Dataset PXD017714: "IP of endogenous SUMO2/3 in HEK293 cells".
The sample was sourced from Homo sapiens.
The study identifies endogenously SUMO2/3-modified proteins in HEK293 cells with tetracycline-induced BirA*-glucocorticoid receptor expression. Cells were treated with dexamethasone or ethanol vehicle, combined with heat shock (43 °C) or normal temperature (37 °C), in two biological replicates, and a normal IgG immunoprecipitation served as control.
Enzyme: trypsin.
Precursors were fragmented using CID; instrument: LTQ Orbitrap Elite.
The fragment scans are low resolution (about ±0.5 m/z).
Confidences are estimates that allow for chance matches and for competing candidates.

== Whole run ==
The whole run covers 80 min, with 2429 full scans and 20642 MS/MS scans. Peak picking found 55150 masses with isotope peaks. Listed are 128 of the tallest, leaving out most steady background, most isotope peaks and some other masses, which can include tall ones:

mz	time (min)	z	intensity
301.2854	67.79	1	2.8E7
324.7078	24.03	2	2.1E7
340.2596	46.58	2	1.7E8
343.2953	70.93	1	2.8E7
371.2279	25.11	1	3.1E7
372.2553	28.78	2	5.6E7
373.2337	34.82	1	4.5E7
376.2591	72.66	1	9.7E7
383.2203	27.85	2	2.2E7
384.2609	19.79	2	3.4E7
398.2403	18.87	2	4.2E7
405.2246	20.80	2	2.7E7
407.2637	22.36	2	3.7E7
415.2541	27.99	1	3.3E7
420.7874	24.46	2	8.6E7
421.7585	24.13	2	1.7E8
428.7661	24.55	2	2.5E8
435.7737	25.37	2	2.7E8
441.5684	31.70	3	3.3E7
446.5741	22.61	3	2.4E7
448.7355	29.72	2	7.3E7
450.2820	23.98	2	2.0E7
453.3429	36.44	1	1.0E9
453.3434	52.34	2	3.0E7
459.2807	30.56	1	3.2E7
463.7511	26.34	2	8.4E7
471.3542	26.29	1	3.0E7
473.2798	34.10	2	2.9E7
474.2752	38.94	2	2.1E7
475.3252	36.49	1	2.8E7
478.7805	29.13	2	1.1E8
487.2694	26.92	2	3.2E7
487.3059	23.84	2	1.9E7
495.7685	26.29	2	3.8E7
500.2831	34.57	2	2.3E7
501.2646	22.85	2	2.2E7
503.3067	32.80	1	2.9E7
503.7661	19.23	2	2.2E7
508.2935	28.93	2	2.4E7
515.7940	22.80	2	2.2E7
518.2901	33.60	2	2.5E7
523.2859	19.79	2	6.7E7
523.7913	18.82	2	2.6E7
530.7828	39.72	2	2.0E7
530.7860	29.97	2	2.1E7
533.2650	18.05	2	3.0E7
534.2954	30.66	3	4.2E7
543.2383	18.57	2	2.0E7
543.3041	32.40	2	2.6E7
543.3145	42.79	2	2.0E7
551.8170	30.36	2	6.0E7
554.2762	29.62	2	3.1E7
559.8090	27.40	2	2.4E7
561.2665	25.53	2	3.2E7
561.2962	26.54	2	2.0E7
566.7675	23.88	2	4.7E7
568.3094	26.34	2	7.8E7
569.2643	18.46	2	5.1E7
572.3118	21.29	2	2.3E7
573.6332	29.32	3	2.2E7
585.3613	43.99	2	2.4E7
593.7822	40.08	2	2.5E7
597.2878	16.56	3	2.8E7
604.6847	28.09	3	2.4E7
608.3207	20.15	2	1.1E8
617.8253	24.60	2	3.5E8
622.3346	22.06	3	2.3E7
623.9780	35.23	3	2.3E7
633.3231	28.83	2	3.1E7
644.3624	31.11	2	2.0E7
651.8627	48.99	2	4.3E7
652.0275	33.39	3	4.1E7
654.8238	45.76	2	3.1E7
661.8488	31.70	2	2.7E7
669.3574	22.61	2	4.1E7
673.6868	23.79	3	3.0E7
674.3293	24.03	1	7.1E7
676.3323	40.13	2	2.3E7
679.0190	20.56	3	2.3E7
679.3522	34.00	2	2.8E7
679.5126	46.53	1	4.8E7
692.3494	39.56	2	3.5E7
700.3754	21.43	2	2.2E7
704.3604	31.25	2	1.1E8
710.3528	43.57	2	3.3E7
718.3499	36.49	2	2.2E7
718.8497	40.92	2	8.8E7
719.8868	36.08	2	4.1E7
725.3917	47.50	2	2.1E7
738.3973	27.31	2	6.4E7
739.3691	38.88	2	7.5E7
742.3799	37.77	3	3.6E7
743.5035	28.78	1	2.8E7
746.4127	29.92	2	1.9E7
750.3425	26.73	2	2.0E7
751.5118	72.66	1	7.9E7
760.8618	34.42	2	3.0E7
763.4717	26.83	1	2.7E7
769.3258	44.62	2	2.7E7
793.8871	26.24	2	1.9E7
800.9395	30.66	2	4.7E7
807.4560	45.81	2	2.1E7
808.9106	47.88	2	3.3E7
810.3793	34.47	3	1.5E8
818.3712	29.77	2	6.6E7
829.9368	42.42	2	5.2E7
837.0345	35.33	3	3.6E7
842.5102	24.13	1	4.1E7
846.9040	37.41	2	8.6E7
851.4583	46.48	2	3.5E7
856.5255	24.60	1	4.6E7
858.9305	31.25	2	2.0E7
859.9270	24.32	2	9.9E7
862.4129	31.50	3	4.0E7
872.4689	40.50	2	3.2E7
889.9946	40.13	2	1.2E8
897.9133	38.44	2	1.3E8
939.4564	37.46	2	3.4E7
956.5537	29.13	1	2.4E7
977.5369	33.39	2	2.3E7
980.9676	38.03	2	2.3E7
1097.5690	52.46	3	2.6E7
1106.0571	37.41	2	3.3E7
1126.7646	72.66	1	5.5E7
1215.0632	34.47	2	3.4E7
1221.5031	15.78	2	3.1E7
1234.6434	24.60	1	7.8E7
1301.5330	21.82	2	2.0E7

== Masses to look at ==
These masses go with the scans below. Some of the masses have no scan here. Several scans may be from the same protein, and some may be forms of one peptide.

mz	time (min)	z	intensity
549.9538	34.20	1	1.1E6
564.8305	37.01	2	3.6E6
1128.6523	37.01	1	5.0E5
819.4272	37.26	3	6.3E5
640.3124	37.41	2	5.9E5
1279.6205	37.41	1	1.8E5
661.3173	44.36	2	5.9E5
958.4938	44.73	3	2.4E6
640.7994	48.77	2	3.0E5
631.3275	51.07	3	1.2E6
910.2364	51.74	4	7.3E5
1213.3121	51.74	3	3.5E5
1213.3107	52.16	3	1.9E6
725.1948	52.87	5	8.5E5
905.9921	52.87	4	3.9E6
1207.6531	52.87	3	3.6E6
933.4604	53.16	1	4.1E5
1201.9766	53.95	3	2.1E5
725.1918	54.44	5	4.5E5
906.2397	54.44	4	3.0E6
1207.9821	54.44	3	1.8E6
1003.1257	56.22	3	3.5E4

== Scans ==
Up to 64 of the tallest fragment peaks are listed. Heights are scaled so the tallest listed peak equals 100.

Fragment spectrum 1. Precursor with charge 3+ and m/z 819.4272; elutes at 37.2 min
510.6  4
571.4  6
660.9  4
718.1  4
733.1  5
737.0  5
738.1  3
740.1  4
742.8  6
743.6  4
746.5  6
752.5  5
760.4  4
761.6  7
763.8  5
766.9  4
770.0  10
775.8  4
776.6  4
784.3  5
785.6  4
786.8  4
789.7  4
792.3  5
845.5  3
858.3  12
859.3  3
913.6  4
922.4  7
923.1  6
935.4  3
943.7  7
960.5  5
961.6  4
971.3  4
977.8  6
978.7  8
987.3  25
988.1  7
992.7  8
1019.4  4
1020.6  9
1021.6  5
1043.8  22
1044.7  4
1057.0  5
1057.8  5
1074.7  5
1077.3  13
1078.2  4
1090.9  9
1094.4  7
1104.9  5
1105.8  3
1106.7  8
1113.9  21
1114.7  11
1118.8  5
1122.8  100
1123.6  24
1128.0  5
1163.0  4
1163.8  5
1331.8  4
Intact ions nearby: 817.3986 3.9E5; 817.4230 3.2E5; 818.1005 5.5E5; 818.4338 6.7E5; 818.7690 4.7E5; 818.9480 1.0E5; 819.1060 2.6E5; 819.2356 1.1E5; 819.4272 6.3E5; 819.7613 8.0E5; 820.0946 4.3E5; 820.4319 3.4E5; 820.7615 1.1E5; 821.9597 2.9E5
Peak annotations:
571.4 y6
992.7 y10
1106.7 y11 +N
1331.8 y13 +PQ
740.1 y14^2 +M[+15.9949]
858.3 y16^2 +VH
987.3 y18^2 +EE
1043.8 y19^2 +L
1122.8 y21^2 +GT
978.7 b9
733.1 b13^2
1020.6 b19^2
1077.3 b20^2 +I
1113.9 y21-18^2
Peptide: VIGTLEEVHM[+15.9949]PQNGINHPGITAL
Probability: 99%
From: Ran GTPase-activating protein 1 (RANGAP1, P46060)

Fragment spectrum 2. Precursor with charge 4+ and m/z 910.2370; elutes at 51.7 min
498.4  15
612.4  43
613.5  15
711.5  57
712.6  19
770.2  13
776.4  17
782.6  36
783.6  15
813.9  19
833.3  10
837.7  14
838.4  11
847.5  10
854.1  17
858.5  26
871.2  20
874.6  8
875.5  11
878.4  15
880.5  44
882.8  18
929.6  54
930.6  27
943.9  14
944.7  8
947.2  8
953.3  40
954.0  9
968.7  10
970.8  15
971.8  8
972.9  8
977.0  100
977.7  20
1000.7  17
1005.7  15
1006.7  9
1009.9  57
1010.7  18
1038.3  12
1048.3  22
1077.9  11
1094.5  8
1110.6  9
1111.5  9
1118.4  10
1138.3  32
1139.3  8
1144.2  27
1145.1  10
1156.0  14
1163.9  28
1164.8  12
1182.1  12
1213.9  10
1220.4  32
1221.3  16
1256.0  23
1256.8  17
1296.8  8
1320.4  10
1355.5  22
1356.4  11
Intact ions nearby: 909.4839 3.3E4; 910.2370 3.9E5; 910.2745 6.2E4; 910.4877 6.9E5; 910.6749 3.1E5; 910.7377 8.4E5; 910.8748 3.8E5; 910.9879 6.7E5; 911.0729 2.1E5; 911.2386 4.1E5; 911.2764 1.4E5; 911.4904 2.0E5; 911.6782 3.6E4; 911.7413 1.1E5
Peak annotations:
498.4 y4
612.4 y5 +N
711.5 y6 +V
782.6 y7 +A
929.6 y8 +F
1000.7 y9 +A
875.5 b16^2
943.9 b17^2 +H
1077.9 b20^2 +PGI
1163.9 b22^2 +TA
1220.4 b23^2 +L
1256.0 b24^2 +A
880.5 b25^3 +Q
1355.5 b26^2 +A
977.0 b28^3 +FA
1009.9 b29^3 +V
712.6 y6+i
783.6 y7+i
930.6 y8+i
Peptide: VIGTLEEVHM[+15.9949]PQN[+0.9840]GINHPGITALAQAFAVNPLLR
Probability: 60%
Alternative assignments: VIGTLEEVHM[+15.9949]PQ[+0.9840]NGINHPGITALAQAFAVNPLLR 15%; VIGTLEEVHM[+15.9949]PQNGIN[+0.9840]HPGITALAQAFAVNPLLR 10%
These differ only in where the modification sits.
From: Ran GTPase-activating protein 1 (RANGAP1, P46060)

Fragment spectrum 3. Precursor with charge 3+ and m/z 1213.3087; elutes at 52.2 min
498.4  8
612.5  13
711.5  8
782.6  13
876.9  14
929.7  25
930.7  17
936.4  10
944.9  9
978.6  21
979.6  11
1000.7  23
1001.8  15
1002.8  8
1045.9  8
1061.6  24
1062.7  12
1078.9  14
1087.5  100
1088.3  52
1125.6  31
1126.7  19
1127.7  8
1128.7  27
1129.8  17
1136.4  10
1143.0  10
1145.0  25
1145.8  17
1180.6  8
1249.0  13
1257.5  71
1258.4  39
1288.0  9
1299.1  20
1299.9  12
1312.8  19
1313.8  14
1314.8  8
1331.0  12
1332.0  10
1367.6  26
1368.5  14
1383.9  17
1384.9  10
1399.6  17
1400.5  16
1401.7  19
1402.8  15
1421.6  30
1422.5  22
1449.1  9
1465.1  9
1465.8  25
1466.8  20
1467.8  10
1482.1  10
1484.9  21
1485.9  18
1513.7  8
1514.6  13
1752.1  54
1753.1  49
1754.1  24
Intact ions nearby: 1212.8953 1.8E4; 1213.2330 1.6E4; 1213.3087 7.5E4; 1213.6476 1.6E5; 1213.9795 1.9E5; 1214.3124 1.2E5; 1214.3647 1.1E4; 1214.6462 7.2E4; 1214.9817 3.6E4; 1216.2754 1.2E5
Against scan 1, the neutral mass is about 1181.64 Da heavier. Recurring here: that scan's b9. Shifted by that mass, divided by the ion's charge: scan 1's y14^2 to 1331.0 (y25^2 here), y16^2 to 1449.1 (y27^2 here).
Peak annotations:
498.4 y4
612.5 y5 +N
711.5 y6 +V
782.6 y7 +A
929.7 y8 +F
1000.7 y9 +A
1128.7 y10 +Q
1312.8 y12 +LA
1383.9 y13 +A
1484.9 y14 +T
1752.1 y17 +PGI
876.9 y17^2
1087.5 y21^2
1145.0 y22^2 +N[+0.9840]
1257.5 y24^2 +PQ
1331.0 y25^2 +M[+15.9949]
1399.6 y26^2 +H
1449.1 y27^2 +V
1180.6 y33^3
978.6 b9
1125.6 b10 +M[+15.9949]
1465.8 b13 +PQN[+0.9840]
1513.7 b29^2 or y28^2
930.7 y8+i
979.6 b9+i
1001.8 y9+i
1126.7 b10+i
1129.8 y10+i
1313.8 y12+i
1384.9 y13+i
1466.8 b13+i
1485.9 y14+i
1753.1 y17+i
Peptide: VIGTLEEVHM[+15.9949]PQN[+0.9840]GINHPGITALAQAFAVNPLLR
Probability: 70%
Alternative assignments: VIGTLEEVHM[+15.9949]PQNGIN[+0.9840]HPGITALAQAFAVNPLLR 10%; VIGTLEEVHM[+15.9949]PQNGINHPGITALAQ[+0.9840]AFAVNPLLR 5%
These differ only in where the modification sits.
From: Ran GTPase-activating protein 1 (RANGAP1, P46060)

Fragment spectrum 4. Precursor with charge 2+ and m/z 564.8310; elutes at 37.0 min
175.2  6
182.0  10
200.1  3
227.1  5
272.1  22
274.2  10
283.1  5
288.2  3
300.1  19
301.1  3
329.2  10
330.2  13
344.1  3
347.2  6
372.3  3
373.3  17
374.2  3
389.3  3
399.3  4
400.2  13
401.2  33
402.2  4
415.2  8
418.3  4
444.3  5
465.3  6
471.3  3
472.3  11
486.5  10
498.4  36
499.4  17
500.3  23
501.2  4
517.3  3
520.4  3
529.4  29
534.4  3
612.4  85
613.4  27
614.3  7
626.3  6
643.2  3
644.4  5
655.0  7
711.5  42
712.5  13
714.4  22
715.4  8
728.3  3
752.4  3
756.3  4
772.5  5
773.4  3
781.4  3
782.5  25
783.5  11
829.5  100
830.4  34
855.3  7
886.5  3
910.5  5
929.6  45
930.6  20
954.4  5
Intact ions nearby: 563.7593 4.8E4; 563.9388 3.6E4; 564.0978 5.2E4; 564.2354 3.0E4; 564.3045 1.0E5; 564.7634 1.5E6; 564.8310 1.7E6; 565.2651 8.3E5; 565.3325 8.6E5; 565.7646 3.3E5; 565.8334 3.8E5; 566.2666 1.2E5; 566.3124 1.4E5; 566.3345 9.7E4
Peak annotations:
175.2 y1 +R
288.2 y2 +L
498.4 y4 +PL
612.4 y5 +N
711.5 y6 +V
782.5 y7 +A
929.6 y8 +F
465.3 y8^2
200.1 b2 +QA
347.2 b3 +F
418.3 b4 +A
517.3 b5 +V
728.3 b7 +NP
954.4 b9 +LL
182.0 b2-18
329.2 b3-18
330.2 b3-17
400.2 b4-18
500.3 b5-17
401.2 b4-17 or y3
501.2 b5-17+i
712.5 y6+i
783.5 y7+i
930.6 y8+i
Peptide: QAFAVNPLLR
Probability: 99%
From: Ran GTPase-activating protein 1 (RANGAP1, P46060)

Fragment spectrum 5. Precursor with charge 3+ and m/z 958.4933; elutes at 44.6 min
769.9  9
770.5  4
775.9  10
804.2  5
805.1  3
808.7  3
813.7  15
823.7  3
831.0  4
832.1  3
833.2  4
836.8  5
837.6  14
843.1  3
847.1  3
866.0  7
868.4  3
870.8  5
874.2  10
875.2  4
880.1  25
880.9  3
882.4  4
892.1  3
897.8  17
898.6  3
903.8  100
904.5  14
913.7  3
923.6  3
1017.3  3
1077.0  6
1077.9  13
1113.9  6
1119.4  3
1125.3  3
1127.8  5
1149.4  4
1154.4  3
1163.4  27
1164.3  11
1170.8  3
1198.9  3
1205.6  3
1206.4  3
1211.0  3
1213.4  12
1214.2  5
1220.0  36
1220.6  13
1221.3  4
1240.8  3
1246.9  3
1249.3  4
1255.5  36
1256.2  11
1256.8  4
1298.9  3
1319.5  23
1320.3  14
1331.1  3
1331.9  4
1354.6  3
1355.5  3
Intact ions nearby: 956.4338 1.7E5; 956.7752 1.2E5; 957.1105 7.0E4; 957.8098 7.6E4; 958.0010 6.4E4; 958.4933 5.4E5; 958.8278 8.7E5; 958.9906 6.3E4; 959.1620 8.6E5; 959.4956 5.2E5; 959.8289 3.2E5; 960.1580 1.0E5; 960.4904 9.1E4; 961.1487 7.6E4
Peak annotations:
1163.4 b22^2
775.9 b22^3
1220.0 b23^2 +L
813.7 b23^3
1255.5 b24^2 +A
1319.5 b25^2 +Q
880.1 b25^3
903.8 b26^3 +A
Peptide: VIGTLEEVHM[+15.9949]PQNGINHPGITALAQAF
Probability: 45%
From: Ran GTPase-activating protein 1 (RANGAP1, P46060), if the peptide is right

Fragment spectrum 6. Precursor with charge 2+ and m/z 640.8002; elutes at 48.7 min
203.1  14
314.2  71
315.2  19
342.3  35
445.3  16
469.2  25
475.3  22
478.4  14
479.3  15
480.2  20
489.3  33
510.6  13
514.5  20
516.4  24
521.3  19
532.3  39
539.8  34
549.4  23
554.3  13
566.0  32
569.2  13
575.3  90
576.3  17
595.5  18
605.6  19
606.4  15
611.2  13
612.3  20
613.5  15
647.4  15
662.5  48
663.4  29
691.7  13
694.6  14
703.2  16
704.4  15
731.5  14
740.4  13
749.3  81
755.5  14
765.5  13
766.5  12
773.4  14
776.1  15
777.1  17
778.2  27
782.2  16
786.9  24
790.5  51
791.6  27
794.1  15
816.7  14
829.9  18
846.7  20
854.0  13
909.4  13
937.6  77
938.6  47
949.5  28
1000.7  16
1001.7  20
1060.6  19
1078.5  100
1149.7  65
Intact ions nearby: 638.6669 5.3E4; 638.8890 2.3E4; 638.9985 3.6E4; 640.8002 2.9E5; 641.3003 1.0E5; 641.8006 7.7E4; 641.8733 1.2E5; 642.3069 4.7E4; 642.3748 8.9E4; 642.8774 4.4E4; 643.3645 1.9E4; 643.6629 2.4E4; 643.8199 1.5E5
Peak annotations:
203.1 y2 +AL
445.3 y4 +LE
532.3 y5 +S
647.4 y6 +D
909.4 y8 +DF
749.3 b6
949.5 b8 +SL
1078.5 b9 +E
1149.7 b10 +A
469.2 b4-18
731.5 b6-18
1060.6 b9-18
Peptide: EIEDFDSLEAL
Probability: 99%
From: Ran GTPase-activating protein 1 (RANGAP1, P46060)

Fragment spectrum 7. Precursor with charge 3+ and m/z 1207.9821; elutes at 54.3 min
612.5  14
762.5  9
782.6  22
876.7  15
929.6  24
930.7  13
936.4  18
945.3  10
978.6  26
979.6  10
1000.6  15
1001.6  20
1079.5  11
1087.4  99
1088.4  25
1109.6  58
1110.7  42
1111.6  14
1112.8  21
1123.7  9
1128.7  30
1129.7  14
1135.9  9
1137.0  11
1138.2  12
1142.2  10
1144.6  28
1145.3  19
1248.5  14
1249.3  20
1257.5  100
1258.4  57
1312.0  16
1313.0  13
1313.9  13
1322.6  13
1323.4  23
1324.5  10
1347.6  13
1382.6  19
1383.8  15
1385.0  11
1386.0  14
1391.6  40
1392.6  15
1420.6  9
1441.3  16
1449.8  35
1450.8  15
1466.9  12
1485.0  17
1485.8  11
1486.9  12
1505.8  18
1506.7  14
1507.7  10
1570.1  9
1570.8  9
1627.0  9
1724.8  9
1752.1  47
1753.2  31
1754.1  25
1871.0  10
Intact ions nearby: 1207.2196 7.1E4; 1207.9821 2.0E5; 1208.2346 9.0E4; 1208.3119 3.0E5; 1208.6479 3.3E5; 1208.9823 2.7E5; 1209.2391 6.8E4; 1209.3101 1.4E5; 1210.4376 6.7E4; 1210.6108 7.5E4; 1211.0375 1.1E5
Relative to scan 4, this peptide measures about 2493.28 Da heavier. The peaks in common include scan 4's y5, y7 and y8.
Peak annotations:
612.5 y5
782.6 y7 +AV
929.6 y8 +F
1000.6 y9 +A
1128.7 y10 +Q
1485.0 y14
1752.1 y17 +PGI
876.7 y17^2
945.3 y18^2 +H
1087.4 y21^2 +GIN
1257.5 y24^2 +PQN[+0.9840]
1322.6 y25^2 +M
1391.6 y26^2 +H
1570.1 y29^2 +EEV
978.6 b9
1109.6 b10 +M
1449.8 b13 +PQN[+0.9840]
1871.0 b17
1312.0 b25^2
1724.8 b33^2
1135.9 y22-18^2
1313.9 y25-18^2
936.4 b17^2 or y18-18^2
930.7 y8+i
979.6 b9+i
1110.7 b10+i
1129.7 y10+i
1450.8 b13+i
1485.8 y14+i
1753.2 y17+i
Peptide: VIGTLEEVHMPQN[+0.9840]GINHPGITALAQAFAVNPLLR
Probability: 95%
From: Ran GTPase-activating protein 1 (RANGAP1, P46060)

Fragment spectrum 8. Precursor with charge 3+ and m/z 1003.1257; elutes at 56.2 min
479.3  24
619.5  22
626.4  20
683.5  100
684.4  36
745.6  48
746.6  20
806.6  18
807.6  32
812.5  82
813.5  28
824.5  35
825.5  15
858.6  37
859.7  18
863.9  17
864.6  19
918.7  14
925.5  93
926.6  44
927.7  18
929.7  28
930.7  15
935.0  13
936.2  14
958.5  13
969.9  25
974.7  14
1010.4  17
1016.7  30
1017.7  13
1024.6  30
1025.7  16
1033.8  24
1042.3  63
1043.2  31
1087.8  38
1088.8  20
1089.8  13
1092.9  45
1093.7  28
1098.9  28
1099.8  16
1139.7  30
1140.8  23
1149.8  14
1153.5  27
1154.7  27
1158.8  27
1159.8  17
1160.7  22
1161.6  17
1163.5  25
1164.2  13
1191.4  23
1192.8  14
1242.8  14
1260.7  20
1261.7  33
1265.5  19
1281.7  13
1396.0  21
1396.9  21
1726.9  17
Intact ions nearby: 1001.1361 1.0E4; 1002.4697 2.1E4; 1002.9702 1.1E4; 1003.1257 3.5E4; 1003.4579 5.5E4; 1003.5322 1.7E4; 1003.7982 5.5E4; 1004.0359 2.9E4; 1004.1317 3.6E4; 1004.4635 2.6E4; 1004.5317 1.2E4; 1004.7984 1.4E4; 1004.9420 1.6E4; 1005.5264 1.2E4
Peak annotations:
479.3 y4
626.4 y5 +F
683.5 y6 +G
812.5 y7 +E
925.5 y8 +L
1024.6 y9 +V
1153.5 y10 +E
1281.7 y11 +Q
935.0 y16^2
1092.9 y19^2 +GEE
824.5 b8
1010.4 b10 +GE
1139.7 b11 +E
807.6 b15^2
1726.9 b16 +L
863.9 b16^2
1042.3 b19^2 +QEV
1098.9 b20^2 +L
1265.5 b23^2 +EGF
1396.0 b25^2 +NM[+15.9949]
806.6 b8-18
684.4 y6+i
813.5 y7+i
825.5 b8+i
926.6 y8+i
1025.7 y9+i
1140.8 b11+i
Peptide: LDLN[-17.0265]GNTLGEEGC[+57.0215]EQLQEVLEGFNM[+15.9949]AK
Probability: 20%
Alternative assignments: LDLNGN[-17.0265]TLGEEGC[+57.0215]EQLQEVLEGFNM[+15.9949]AK 20%
These differ only in where the modification sits.
From: Ran GTPase-activating protein 1 (RANGAP1, P46060), if the peptide is right

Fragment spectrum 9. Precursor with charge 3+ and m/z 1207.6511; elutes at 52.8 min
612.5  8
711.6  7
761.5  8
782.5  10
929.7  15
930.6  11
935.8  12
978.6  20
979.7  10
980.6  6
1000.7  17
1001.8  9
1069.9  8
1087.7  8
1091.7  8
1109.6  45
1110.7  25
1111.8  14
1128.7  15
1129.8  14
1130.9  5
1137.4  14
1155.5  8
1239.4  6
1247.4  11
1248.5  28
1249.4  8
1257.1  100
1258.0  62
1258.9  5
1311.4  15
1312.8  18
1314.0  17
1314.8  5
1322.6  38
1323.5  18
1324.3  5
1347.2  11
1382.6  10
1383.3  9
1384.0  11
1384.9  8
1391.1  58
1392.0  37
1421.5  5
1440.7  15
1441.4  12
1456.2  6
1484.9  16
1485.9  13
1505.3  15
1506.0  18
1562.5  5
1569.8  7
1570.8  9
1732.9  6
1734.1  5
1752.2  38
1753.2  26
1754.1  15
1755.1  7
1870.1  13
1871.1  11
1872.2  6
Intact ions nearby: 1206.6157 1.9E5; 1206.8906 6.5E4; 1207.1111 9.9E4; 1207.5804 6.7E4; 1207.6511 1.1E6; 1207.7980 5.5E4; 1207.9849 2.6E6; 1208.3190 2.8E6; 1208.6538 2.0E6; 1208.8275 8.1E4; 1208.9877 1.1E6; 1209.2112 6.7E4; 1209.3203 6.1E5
Relative to scan 7, the neutral mass is about 0.99 Da lighter. Recurring here: scan 7's y7, y8, y9, y10, y14, y17, y24^2 and y25^2.
Peak annotations:
612.5 y5
711.6 y6 +V
782.5 y7 +A
929.7 y8 +F
1000.7 y9 +A
1128.7 y10 +Q
1312.8 y12 +LA
1384.0 y13 +A
1484.9 y14 +T
1752.2 y17 +PGI
1257.1 y24^2
1322.6 y25^2 +M
1391.1 y26^2 +H
1440.7 y27^2 +V
1137.4 y32^3
978.6 b9
1109.6 b10 +M
1732.9 b16
1870.1 b17 +H
935.8 b17^2
1155.5 b22^2
1247.4 b24^2 +LA
1311.4 b25^2 +Q
1562.5 b30^2
1091.7 b10-18
1505.3 b29^2 or y28^2
930.6 y8+i
979.7 b9+i
1001.8 y9+i
1314.0 y12+i
1384.9 y13+i
1485.9 y14+i
1753.2 y17+i
1871.1 b17+i
Peptide: VIGTLEEVHMPQNGINHPGITALAQAFAVNPLLR
Probability: 99%
From: Ran GTPase-activating protein 1 (RANGAP1, P46060)

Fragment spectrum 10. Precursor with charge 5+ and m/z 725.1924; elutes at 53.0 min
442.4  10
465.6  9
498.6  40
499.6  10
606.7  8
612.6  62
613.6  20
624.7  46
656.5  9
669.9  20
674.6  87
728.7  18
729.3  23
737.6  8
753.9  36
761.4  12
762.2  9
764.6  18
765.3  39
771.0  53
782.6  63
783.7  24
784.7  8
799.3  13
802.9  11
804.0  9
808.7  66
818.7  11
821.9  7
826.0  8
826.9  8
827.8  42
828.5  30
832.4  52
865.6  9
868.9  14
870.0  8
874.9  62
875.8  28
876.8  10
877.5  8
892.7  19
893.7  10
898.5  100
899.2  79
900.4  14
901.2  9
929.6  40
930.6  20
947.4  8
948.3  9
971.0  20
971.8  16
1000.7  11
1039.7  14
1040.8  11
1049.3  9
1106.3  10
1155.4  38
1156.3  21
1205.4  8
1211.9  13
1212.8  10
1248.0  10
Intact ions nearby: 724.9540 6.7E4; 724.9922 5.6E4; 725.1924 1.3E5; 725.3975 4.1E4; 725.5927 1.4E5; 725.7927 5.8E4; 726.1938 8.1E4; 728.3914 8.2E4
The same neutral mass as scan 7, in a different charge state. Shared peaks include scan 7's y5, y7, y8 and y9.
Peak annotations:
498.6 y4
612.6 y5 +N
782.6 y7 +AV
929.6 y8 +F
465.6 y8^2
1000.7 y9 +A
753.9 b14^2
771.0 b22^3
808.7 b23^3 +L
1248.0 b24^2 +A
832.4 b24^3
764.6 y7-18
499.6 y4+i
783.7 y7+i
930.6 y8+i
Peptide: VIGTLEEVHMPQN[+0.9840]GINHPGITALAQAFAVNPLLR
Probability: 70%
Alternative assignments: VIGTLEEVHMPQ[+0.9840]NGINHPGITALAQAFAVNPLLR 10%
These differ only in where the modification sits.
From: Ran GTPase-activating protein 1 (RANGAP1, P46060), if the peptide is right

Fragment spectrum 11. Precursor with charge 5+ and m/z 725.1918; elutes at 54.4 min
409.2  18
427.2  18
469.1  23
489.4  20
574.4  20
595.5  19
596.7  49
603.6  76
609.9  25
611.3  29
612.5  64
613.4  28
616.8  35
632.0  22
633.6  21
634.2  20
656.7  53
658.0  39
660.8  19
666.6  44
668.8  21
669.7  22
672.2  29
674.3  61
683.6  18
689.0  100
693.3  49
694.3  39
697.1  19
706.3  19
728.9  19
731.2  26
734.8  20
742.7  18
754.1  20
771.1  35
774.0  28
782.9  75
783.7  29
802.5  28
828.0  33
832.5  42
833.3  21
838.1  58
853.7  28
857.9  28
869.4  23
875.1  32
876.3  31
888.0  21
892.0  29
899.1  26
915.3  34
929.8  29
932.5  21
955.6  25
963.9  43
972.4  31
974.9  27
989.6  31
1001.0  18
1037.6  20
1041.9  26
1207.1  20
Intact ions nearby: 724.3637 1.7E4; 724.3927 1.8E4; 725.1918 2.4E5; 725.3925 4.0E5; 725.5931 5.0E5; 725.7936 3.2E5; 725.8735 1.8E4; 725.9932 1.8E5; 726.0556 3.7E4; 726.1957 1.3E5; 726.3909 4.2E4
Peak annotations:
612.5 y5
828.0 y16^2
706.3 y20^3
754.1 b14^2
771.1 b22^3
875.1 b25^3 +LAQ
693.3 y6-18
656.7 b18^3 or y12^2
Peptide: VIGTLEEVHMPQN[+0.9840]GINHPGITALAQAFAVNPLLR
Probability: 65%
Alternative assignments: VIGTLEEVHMPQNGIN[+0.9840]HPGITALAQAFAVNPLLR 10%; VIGTLEEVHMPQ[+0.9840]NGINHPGITALAQAFAVNPLLR 10%
These differ only in where the modification sits.
From: Ran GTPase-activating protein 1 (RANGAP1, P46060), if the peptide is right

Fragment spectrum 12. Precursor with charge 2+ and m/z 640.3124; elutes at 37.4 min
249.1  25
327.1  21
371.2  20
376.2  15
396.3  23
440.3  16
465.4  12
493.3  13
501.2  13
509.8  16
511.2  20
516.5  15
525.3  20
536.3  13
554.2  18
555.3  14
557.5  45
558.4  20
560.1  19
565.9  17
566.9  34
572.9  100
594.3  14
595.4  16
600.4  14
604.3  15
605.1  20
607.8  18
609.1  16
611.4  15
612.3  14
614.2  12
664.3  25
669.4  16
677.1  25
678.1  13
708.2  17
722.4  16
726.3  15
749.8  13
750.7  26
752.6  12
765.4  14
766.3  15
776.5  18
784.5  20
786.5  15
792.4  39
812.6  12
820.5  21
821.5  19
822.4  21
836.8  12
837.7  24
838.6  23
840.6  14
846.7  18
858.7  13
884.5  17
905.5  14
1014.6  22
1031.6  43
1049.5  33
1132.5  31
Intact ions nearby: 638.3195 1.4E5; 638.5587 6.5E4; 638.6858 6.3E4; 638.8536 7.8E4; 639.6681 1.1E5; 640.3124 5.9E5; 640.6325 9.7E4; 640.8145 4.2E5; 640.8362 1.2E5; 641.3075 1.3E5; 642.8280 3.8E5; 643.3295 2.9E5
Peak annotations:
249.1 y2 +TE
396.3 y3 +F
611.4 y5 +NT
726.3 y6 +D
327.1 b3 +VIN
440.3 b4 +L
554.2 b5 +N
669.4 b6 +D
884.5 b8 +NT
1031.6 b9 +F
1132.5 b10 +T
536.3 b5-18
765.4 b7-18
766.3 b7-17
Peptide: VINLNDNTFTE
Probability: 99%
From: Ran GTPase-activating protein 1 (RANGAP1, P46060)

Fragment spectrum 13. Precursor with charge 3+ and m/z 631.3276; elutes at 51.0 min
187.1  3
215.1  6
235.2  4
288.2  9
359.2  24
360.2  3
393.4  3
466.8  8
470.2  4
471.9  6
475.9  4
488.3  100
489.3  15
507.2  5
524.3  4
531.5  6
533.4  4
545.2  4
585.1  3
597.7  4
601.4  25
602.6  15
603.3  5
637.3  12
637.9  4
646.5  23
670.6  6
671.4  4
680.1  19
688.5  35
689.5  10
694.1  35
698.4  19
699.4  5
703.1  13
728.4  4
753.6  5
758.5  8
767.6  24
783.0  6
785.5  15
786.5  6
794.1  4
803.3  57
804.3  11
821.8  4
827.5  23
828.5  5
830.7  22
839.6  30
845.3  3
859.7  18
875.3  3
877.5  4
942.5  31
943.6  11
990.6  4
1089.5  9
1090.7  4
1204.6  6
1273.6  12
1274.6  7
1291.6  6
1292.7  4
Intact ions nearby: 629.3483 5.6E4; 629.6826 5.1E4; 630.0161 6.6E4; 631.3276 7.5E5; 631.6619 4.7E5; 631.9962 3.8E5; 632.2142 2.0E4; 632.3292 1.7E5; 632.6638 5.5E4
Peak annotations:
288.2 y2 +LR
359.2 y3 +A
488.3 y4 +E
601.4 y5 +L
688.5 y6 +S
475.9 y8^2 +FD
533.4 y9^2 +D
597.7 y10^2 +E
783.0 y13^2 +KEI
839.6 y14^2 +I
215.1 b2 +DV
698.4 b6
827.5 b7 +E
942.5 b8 +D
471.9 b8^2
1089.5 b9 +F
1204.6 b10 +D
1291.6 b11 +S
646.5 b11^2
703.1 b12^2 +L
767.6 b13^2 +E
859.7 b15^2 +AL
470.2 y4-18
785.5 y7-18
466.8 y8-18^2
524.3 y9-18^2
830.7 y14-18^2
1273.6 b11-18
637.3 b11-18^2
694.1 b12-18^2
758.5 b13-18^2
187.1 a2
803.3 b14^2 or y7
360.2 y3+i
489.3 y4+i
689.5 y6+i
699.4 b6+i
828.5 b7+i
943.6 b8+i
1090.7 b9+i
1292.7 b11+i
Peptide: DVIKEIEDFDSLEALR
Probability: 99%
From: Ran GTPase-activating protein 1 (RANGAP1, P46060)

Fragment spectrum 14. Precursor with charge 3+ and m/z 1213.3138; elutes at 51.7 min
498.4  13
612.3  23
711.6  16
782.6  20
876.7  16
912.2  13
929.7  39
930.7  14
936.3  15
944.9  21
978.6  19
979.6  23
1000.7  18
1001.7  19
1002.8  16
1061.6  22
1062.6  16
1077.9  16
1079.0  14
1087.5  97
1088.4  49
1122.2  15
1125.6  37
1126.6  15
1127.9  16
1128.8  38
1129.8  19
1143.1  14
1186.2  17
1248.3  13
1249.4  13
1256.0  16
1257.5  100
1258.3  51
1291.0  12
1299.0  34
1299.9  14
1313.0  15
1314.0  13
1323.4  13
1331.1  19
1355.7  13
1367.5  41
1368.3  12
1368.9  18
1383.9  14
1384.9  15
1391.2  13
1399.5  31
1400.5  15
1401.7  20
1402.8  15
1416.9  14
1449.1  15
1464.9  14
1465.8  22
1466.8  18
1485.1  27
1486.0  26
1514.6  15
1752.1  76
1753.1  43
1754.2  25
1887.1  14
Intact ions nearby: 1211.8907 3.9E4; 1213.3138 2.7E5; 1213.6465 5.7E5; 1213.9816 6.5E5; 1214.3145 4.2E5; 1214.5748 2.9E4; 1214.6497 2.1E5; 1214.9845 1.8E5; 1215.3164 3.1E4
Against scan 7, this peptide measures about 16.00 Da heavier. Recurring here: scan 7's y8, y9, y10, y14, y17, y17^2, y21^2 and y24^2. Shifted by that mass, divided by the ion's charge: scan 7's b10 to 1125.6, b13 to 1465.8, b17 to 1887.1, y25^2 to 1331.1, y26^2 to 1399.5.
Peak annotations:
498.4 y4
711.6 y6 +VN
782.6 y7 +A
929.7 y8 +F
1000.7 y9 +A
1128.8 y10 +Q
1313.0 y12 +LA
1383.9 y13 +A
1485.1 y14 +T
1752.1 y17 +PGI
876.7 y17^2
1087.5 y21^2
1257.5 y24^2 +PQN[+0.9840]
1331.1 y25^2 +M[+15.9949]
1399.5 y26^2 +H
1449.1 y27^2 +V
978.6 b9
1125.6 b10 +M[+15.9949]
1465.8 b13 +PQN[+0.9840]
1887.1 b17
1077.9 b20^2 +PGI
1256.0 b24^2
936.3 y18-18^2
1248.3 y24-18^2
930.7 y8+i
1126.6 b10+i
1129.8 y10+i
1314.0 y12+i
1384.9 y13+i
1466.8 b13+i
1486.0 y14+i
1753.1 y17+i
Peptide: VIGTLEEVHM[+15.9949]PQN[+0.9840]GINHPGITALAQAFAVNPLLR
Probability: 80%
Alternative assignments: VIGTLEEVHM[+15.9949]PQNGIN[+0.9840]HPGITALAQAFAVNPLLR 15%
These differ only in where the modification sits.
From: Ran GTPase-activating protein 1 (RANGAP1, P46060)

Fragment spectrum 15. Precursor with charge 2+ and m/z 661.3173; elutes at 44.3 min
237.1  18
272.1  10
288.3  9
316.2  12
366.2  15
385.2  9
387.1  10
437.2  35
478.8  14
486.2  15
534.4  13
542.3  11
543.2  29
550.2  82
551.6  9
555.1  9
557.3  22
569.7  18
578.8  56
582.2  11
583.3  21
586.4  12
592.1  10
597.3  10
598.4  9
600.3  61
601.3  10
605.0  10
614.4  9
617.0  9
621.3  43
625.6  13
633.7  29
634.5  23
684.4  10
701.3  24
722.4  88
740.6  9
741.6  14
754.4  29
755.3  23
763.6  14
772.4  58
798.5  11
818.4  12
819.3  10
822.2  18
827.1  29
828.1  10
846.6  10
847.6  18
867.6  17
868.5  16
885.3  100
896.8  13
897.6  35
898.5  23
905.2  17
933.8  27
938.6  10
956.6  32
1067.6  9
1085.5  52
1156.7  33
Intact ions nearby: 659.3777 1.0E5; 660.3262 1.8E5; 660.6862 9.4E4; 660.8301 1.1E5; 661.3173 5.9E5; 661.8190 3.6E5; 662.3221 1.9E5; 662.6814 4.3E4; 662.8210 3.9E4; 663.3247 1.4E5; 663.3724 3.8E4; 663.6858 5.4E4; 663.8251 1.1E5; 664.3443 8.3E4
Peak annotations:
237.1 y2 +AF
366.2 y3 +E
437.2 y4 +A
550.2 y5 +L
621.3 y6 +A
722.4 y7 +T
600.3 b6
701.3 b7 +T
772.4 b8 +A
885.3 b9 +L
956.6 b10 +A
1085.5 b11 +E
1156.7 b12 +A
582.2 b6-18
583.3 b6-17
754.4 b8-18
1067.6 b11-18
601.3 b6+i
Peptide: LENDGATALAEAF
Probability: 99%
From: Ran GTPase-activating protein 1 (RANGAP1, P46060)

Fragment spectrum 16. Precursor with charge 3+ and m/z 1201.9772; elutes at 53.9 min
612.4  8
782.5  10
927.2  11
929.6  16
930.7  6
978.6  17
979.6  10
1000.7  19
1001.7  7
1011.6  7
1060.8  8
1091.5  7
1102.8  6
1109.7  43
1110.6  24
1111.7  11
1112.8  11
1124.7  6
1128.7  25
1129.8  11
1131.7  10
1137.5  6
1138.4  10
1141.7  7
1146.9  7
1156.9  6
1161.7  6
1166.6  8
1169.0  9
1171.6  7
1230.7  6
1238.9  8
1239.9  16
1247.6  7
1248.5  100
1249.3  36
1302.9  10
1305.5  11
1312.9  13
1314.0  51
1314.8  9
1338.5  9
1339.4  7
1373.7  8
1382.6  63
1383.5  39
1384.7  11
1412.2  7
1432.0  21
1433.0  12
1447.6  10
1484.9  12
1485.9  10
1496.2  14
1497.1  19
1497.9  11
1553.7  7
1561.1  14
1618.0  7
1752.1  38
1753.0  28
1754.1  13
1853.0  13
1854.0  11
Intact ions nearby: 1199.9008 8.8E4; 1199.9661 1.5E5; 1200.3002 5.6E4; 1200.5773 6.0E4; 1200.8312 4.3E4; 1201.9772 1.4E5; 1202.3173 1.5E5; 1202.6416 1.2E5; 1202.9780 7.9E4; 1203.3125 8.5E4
Peak annotations:
612.4 y5
782.5 y7 +AV
929.6 y8 +F
1000.7 y9 +A
1128.7 y10 +Q
1312.9 y12 +LA
1484.9 y14 +TA
1752.1 y17 +PGI
1248.5 y24^2
1314.0 y25^2 +M
1382.6 y26^2 +H
1432.0 y27^2 +V
1496.2 y28^2 +E
1561.1 y29^2 +E
1131.7 y32^3 +GTL
1169.0 y33^3 +I
978.6 b9
1109.7 b10 +M
1853.0 b17
927.2 b17^2
1060.8 b20^2 +PGI
1146.9 b22^2 +TA
1238.9 b24^2 +LA
1302.9 b25^2 +Q
1338.5 b26^2 +A
1447.6 b28^2 +FA
1497.1 b29^2 +V
1091.5 b10-18
930.7 y8+i
979.6 b9+i
1001.7 y9+i
1129.8 y10+i
1485.9 y14+i
1854.0 b17+i
Peptide: VIGTLEEVHMPQNGIN[-17.0265]HPGITALAQAFAVNPLLR
Probability: 40%
Alternative assignments: VIGTLEEVHMPQN[-17.0265]GINHPGITALAQAFAVNPLLR 25%
These differ only in where the modification sits.
From: Ran GTPase-activating protein 1 (RANGAP1, P46060), if the peptide is right

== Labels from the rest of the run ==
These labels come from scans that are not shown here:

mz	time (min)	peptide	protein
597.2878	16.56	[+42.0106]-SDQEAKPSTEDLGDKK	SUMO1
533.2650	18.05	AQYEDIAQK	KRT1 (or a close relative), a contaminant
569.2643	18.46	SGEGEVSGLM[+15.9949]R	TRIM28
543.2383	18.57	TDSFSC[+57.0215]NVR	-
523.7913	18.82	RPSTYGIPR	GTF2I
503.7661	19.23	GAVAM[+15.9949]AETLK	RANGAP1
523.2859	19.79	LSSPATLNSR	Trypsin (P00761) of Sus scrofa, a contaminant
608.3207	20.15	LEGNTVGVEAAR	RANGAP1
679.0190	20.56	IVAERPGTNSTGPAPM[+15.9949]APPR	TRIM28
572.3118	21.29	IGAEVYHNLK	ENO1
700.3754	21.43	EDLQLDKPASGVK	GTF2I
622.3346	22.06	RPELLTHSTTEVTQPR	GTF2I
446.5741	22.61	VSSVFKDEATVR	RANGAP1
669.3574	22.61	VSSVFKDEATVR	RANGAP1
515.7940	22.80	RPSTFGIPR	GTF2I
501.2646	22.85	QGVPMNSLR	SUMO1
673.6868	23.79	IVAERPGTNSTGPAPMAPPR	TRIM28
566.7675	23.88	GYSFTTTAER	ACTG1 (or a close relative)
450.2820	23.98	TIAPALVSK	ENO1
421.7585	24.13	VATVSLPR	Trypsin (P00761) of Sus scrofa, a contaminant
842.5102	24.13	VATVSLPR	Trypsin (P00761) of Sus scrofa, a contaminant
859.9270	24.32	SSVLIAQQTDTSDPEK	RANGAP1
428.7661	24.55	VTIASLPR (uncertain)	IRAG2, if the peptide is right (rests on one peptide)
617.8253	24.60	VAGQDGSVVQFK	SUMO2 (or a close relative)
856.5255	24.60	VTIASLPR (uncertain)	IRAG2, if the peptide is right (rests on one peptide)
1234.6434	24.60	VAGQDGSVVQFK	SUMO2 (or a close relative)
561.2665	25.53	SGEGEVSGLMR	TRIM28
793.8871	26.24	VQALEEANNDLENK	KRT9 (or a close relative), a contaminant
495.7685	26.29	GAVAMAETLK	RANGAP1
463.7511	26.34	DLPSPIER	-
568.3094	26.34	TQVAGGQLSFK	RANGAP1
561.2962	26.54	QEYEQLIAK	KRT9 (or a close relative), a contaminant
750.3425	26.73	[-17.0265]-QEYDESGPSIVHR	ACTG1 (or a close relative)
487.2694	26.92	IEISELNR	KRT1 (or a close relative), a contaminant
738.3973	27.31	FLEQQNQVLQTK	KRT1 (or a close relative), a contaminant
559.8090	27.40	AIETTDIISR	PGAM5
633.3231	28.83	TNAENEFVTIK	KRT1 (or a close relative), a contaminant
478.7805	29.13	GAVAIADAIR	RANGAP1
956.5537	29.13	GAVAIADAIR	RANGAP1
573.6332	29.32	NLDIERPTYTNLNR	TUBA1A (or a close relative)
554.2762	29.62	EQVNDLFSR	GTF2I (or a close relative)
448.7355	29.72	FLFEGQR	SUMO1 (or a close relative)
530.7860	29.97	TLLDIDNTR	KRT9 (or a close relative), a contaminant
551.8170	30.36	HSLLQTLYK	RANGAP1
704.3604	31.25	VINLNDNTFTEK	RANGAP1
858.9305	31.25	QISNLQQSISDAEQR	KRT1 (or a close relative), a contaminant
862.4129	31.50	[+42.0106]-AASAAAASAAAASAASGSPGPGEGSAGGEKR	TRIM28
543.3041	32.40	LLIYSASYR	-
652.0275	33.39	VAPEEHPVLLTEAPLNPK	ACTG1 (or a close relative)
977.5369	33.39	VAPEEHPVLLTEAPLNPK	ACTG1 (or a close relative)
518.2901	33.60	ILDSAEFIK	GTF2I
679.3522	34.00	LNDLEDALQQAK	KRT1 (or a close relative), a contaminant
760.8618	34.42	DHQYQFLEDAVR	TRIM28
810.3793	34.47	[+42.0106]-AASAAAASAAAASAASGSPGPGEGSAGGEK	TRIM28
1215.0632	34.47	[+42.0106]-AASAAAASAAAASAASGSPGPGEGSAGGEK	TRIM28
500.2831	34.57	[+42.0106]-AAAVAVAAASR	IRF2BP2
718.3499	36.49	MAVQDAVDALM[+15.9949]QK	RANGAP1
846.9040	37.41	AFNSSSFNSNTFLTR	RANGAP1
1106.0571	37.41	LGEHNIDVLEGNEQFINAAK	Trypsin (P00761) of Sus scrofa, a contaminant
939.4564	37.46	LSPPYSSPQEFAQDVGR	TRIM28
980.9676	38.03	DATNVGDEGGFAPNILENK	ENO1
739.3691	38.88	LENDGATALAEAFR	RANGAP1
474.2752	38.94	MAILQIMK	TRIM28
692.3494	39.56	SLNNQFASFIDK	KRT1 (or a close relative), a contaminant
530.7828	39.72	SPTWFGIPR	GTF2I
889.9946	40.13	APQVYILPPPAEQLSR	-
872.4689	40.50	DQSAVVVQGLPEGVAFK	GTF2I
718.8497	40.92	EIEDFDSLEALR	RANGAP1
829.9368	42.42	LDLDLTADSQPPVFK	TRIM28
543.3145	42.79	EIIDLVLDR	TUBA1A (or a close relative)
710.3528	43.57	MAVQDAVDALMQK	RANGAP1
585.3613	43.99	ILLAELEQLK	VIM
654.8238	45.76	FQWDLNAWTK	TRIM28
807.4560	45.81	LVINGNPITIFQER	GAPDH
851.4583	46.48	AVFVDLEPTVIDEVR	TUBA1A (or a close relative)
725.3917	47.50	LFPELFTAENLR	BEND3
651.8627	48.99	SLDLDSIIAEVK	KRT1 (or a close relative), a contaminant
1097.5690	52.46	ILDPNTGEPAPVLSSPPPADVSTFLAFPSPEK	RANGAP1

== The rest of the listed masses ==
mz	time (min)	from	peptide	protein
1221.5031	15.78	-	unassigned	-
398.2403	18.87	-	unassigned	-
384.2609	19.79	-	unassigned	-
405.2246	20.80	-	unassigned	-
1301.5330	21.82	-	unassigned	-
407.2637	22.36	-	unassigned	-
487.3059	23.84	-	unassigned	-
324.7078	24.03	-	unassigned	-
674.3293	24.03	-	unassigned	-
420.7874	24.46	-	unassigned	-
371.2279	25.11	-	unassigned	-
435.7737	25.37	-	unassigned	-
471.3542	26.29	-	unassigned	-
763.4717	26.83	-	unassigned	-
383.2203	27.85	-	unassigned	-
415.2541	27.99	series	likely a PEG-type polymer or detergent, in a series 44.026 Da apart in neutral mass	-
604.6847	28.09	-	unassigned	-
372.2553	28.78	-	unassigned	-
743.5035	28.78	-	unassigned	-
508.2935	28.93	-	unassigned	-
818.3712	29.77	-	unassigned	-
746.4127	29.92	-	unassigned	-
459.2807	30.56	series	likely a PEG-type polymer or detergent, in a series 44.026 Da apart in neutral mass	-
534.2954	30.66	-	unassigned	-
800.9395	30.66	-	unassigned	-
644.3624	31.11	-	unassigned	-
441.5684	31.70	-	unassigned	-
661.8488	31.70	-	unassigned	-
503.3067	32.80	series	likely a PEG-type polymer or detergent, in a series 44.026 Da apart in neutral mass	-
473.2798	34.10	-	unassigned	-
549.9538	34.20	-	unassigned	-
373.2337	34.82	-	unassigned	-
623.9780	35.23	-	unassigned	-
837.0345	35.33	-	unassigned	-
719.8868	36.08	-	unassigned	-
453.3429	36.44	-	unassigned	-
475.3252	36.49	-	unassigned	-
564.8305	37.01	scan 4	QAFAVNPLLR	RANGAP1
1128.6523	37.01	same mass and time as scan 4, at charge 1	QAFAVNPLLR	RANGAP1
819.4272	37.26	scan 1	VIGTLEEVHM[+15.9949]PQNGINHPGITAL	RANGAP1
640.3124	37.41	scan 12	VINLNDNTFTE	RANGAP1
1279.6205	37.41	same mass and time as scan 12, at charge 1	VINLNDNTFTE	RANGAP1
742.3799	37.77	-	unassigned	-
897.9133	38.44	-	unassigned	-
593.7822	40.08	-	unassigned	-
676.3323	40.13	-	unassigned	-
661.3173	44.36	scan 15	LENDGATALAEAF	RANGAP1
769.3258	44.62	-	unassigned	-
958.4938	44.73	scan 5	VIGTLEEVHM[+15.9949]PQNGINHPGITALAQAF (only a guess)	RANGAP1, if the peptide is right
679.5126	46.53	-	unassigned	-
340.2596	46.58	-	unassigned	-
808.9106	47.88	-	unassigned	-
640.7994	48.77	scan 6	EIEDFDSLEAL	RANGAP1
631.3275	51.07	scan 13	DVIKEIEDFDSLEALR	RANGAP1
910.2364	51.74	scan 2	VIGTLEEVHM[+15.9949]PQN[+0.9840]GINHPGITALAQAFAVNPLLR (site uncertain)	RANGAP1
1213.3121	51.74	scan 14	VIGTLEEVHM[+15.9949]PQN[+0.9840]GINHPGITALAQAFAVNPLLR (site uncertain)	RANGAP1
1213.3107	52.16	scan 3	VIGTLEEVHM[+15.9949]PQN[+0.9840]GINHPGITALAQAFAVNPLLR (site uncertain)	RANGAP1
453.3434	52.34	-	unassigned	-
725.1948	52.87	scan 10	VIGTLEEVHMPQN[+0.9840]GINHPGITALAQAFAVNPLLR (uncertain)	RANGAP1, if the peptide is right
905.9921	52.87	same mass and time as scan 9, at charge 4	VIGTLEEVHMPQNGINHPGITALAQAFAVNPLLR	RANGAP1
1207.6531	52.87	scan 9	VIGTLEEVHMPQNGINHPGITALAQAFAVNPLLR	RANGAP1
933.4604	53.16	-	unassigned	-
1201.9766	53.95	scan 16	VIGTLEEVHMPQNGIN[-17.0265]HPGITALAQAFAVNPLLR (only a guess)	RANGAP1, if the peptide is right
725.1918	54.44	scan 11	VIGTLEEVHMPQN[+0.9840]GINHPGITALAQAFAVNPLLR (uncertain)	RANGAP1, if the peptide is right
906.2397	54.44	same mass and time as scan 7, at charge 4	VIGTLEEVHMPQN[+0.9840]GINHPGITALAQAFAVNPLLR	RANGAP1
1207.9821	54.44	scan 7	VIGTLEEVHMPQN[+0.9840]GINHPGITALAQAFAVNPLLR	RANGAP1
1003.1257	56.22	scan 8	LDLN[-17.0265]GNTLGEEGC[+57.0215]EQLQEVLEGFNM[+15.9949]AK (only a guess)	RANGAP1, if the peptide is right
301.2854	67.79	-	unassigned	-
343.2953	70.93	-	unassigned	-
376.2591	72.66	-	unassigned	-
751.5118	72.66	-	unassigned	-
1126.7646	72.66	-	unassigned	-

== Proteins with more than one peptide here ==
- Scans 1, 2, 3, 4, 6, 7, 9, 12, 13, 14 and 15: 7 peptides of Ran GTPase-activating protein 1 (RANGAP1, P46060). These scans cover residues 40-55, 192-204 and 206-250 of its 587 residues. Scans 5, 8, 10, 11 and 16 may belong here too.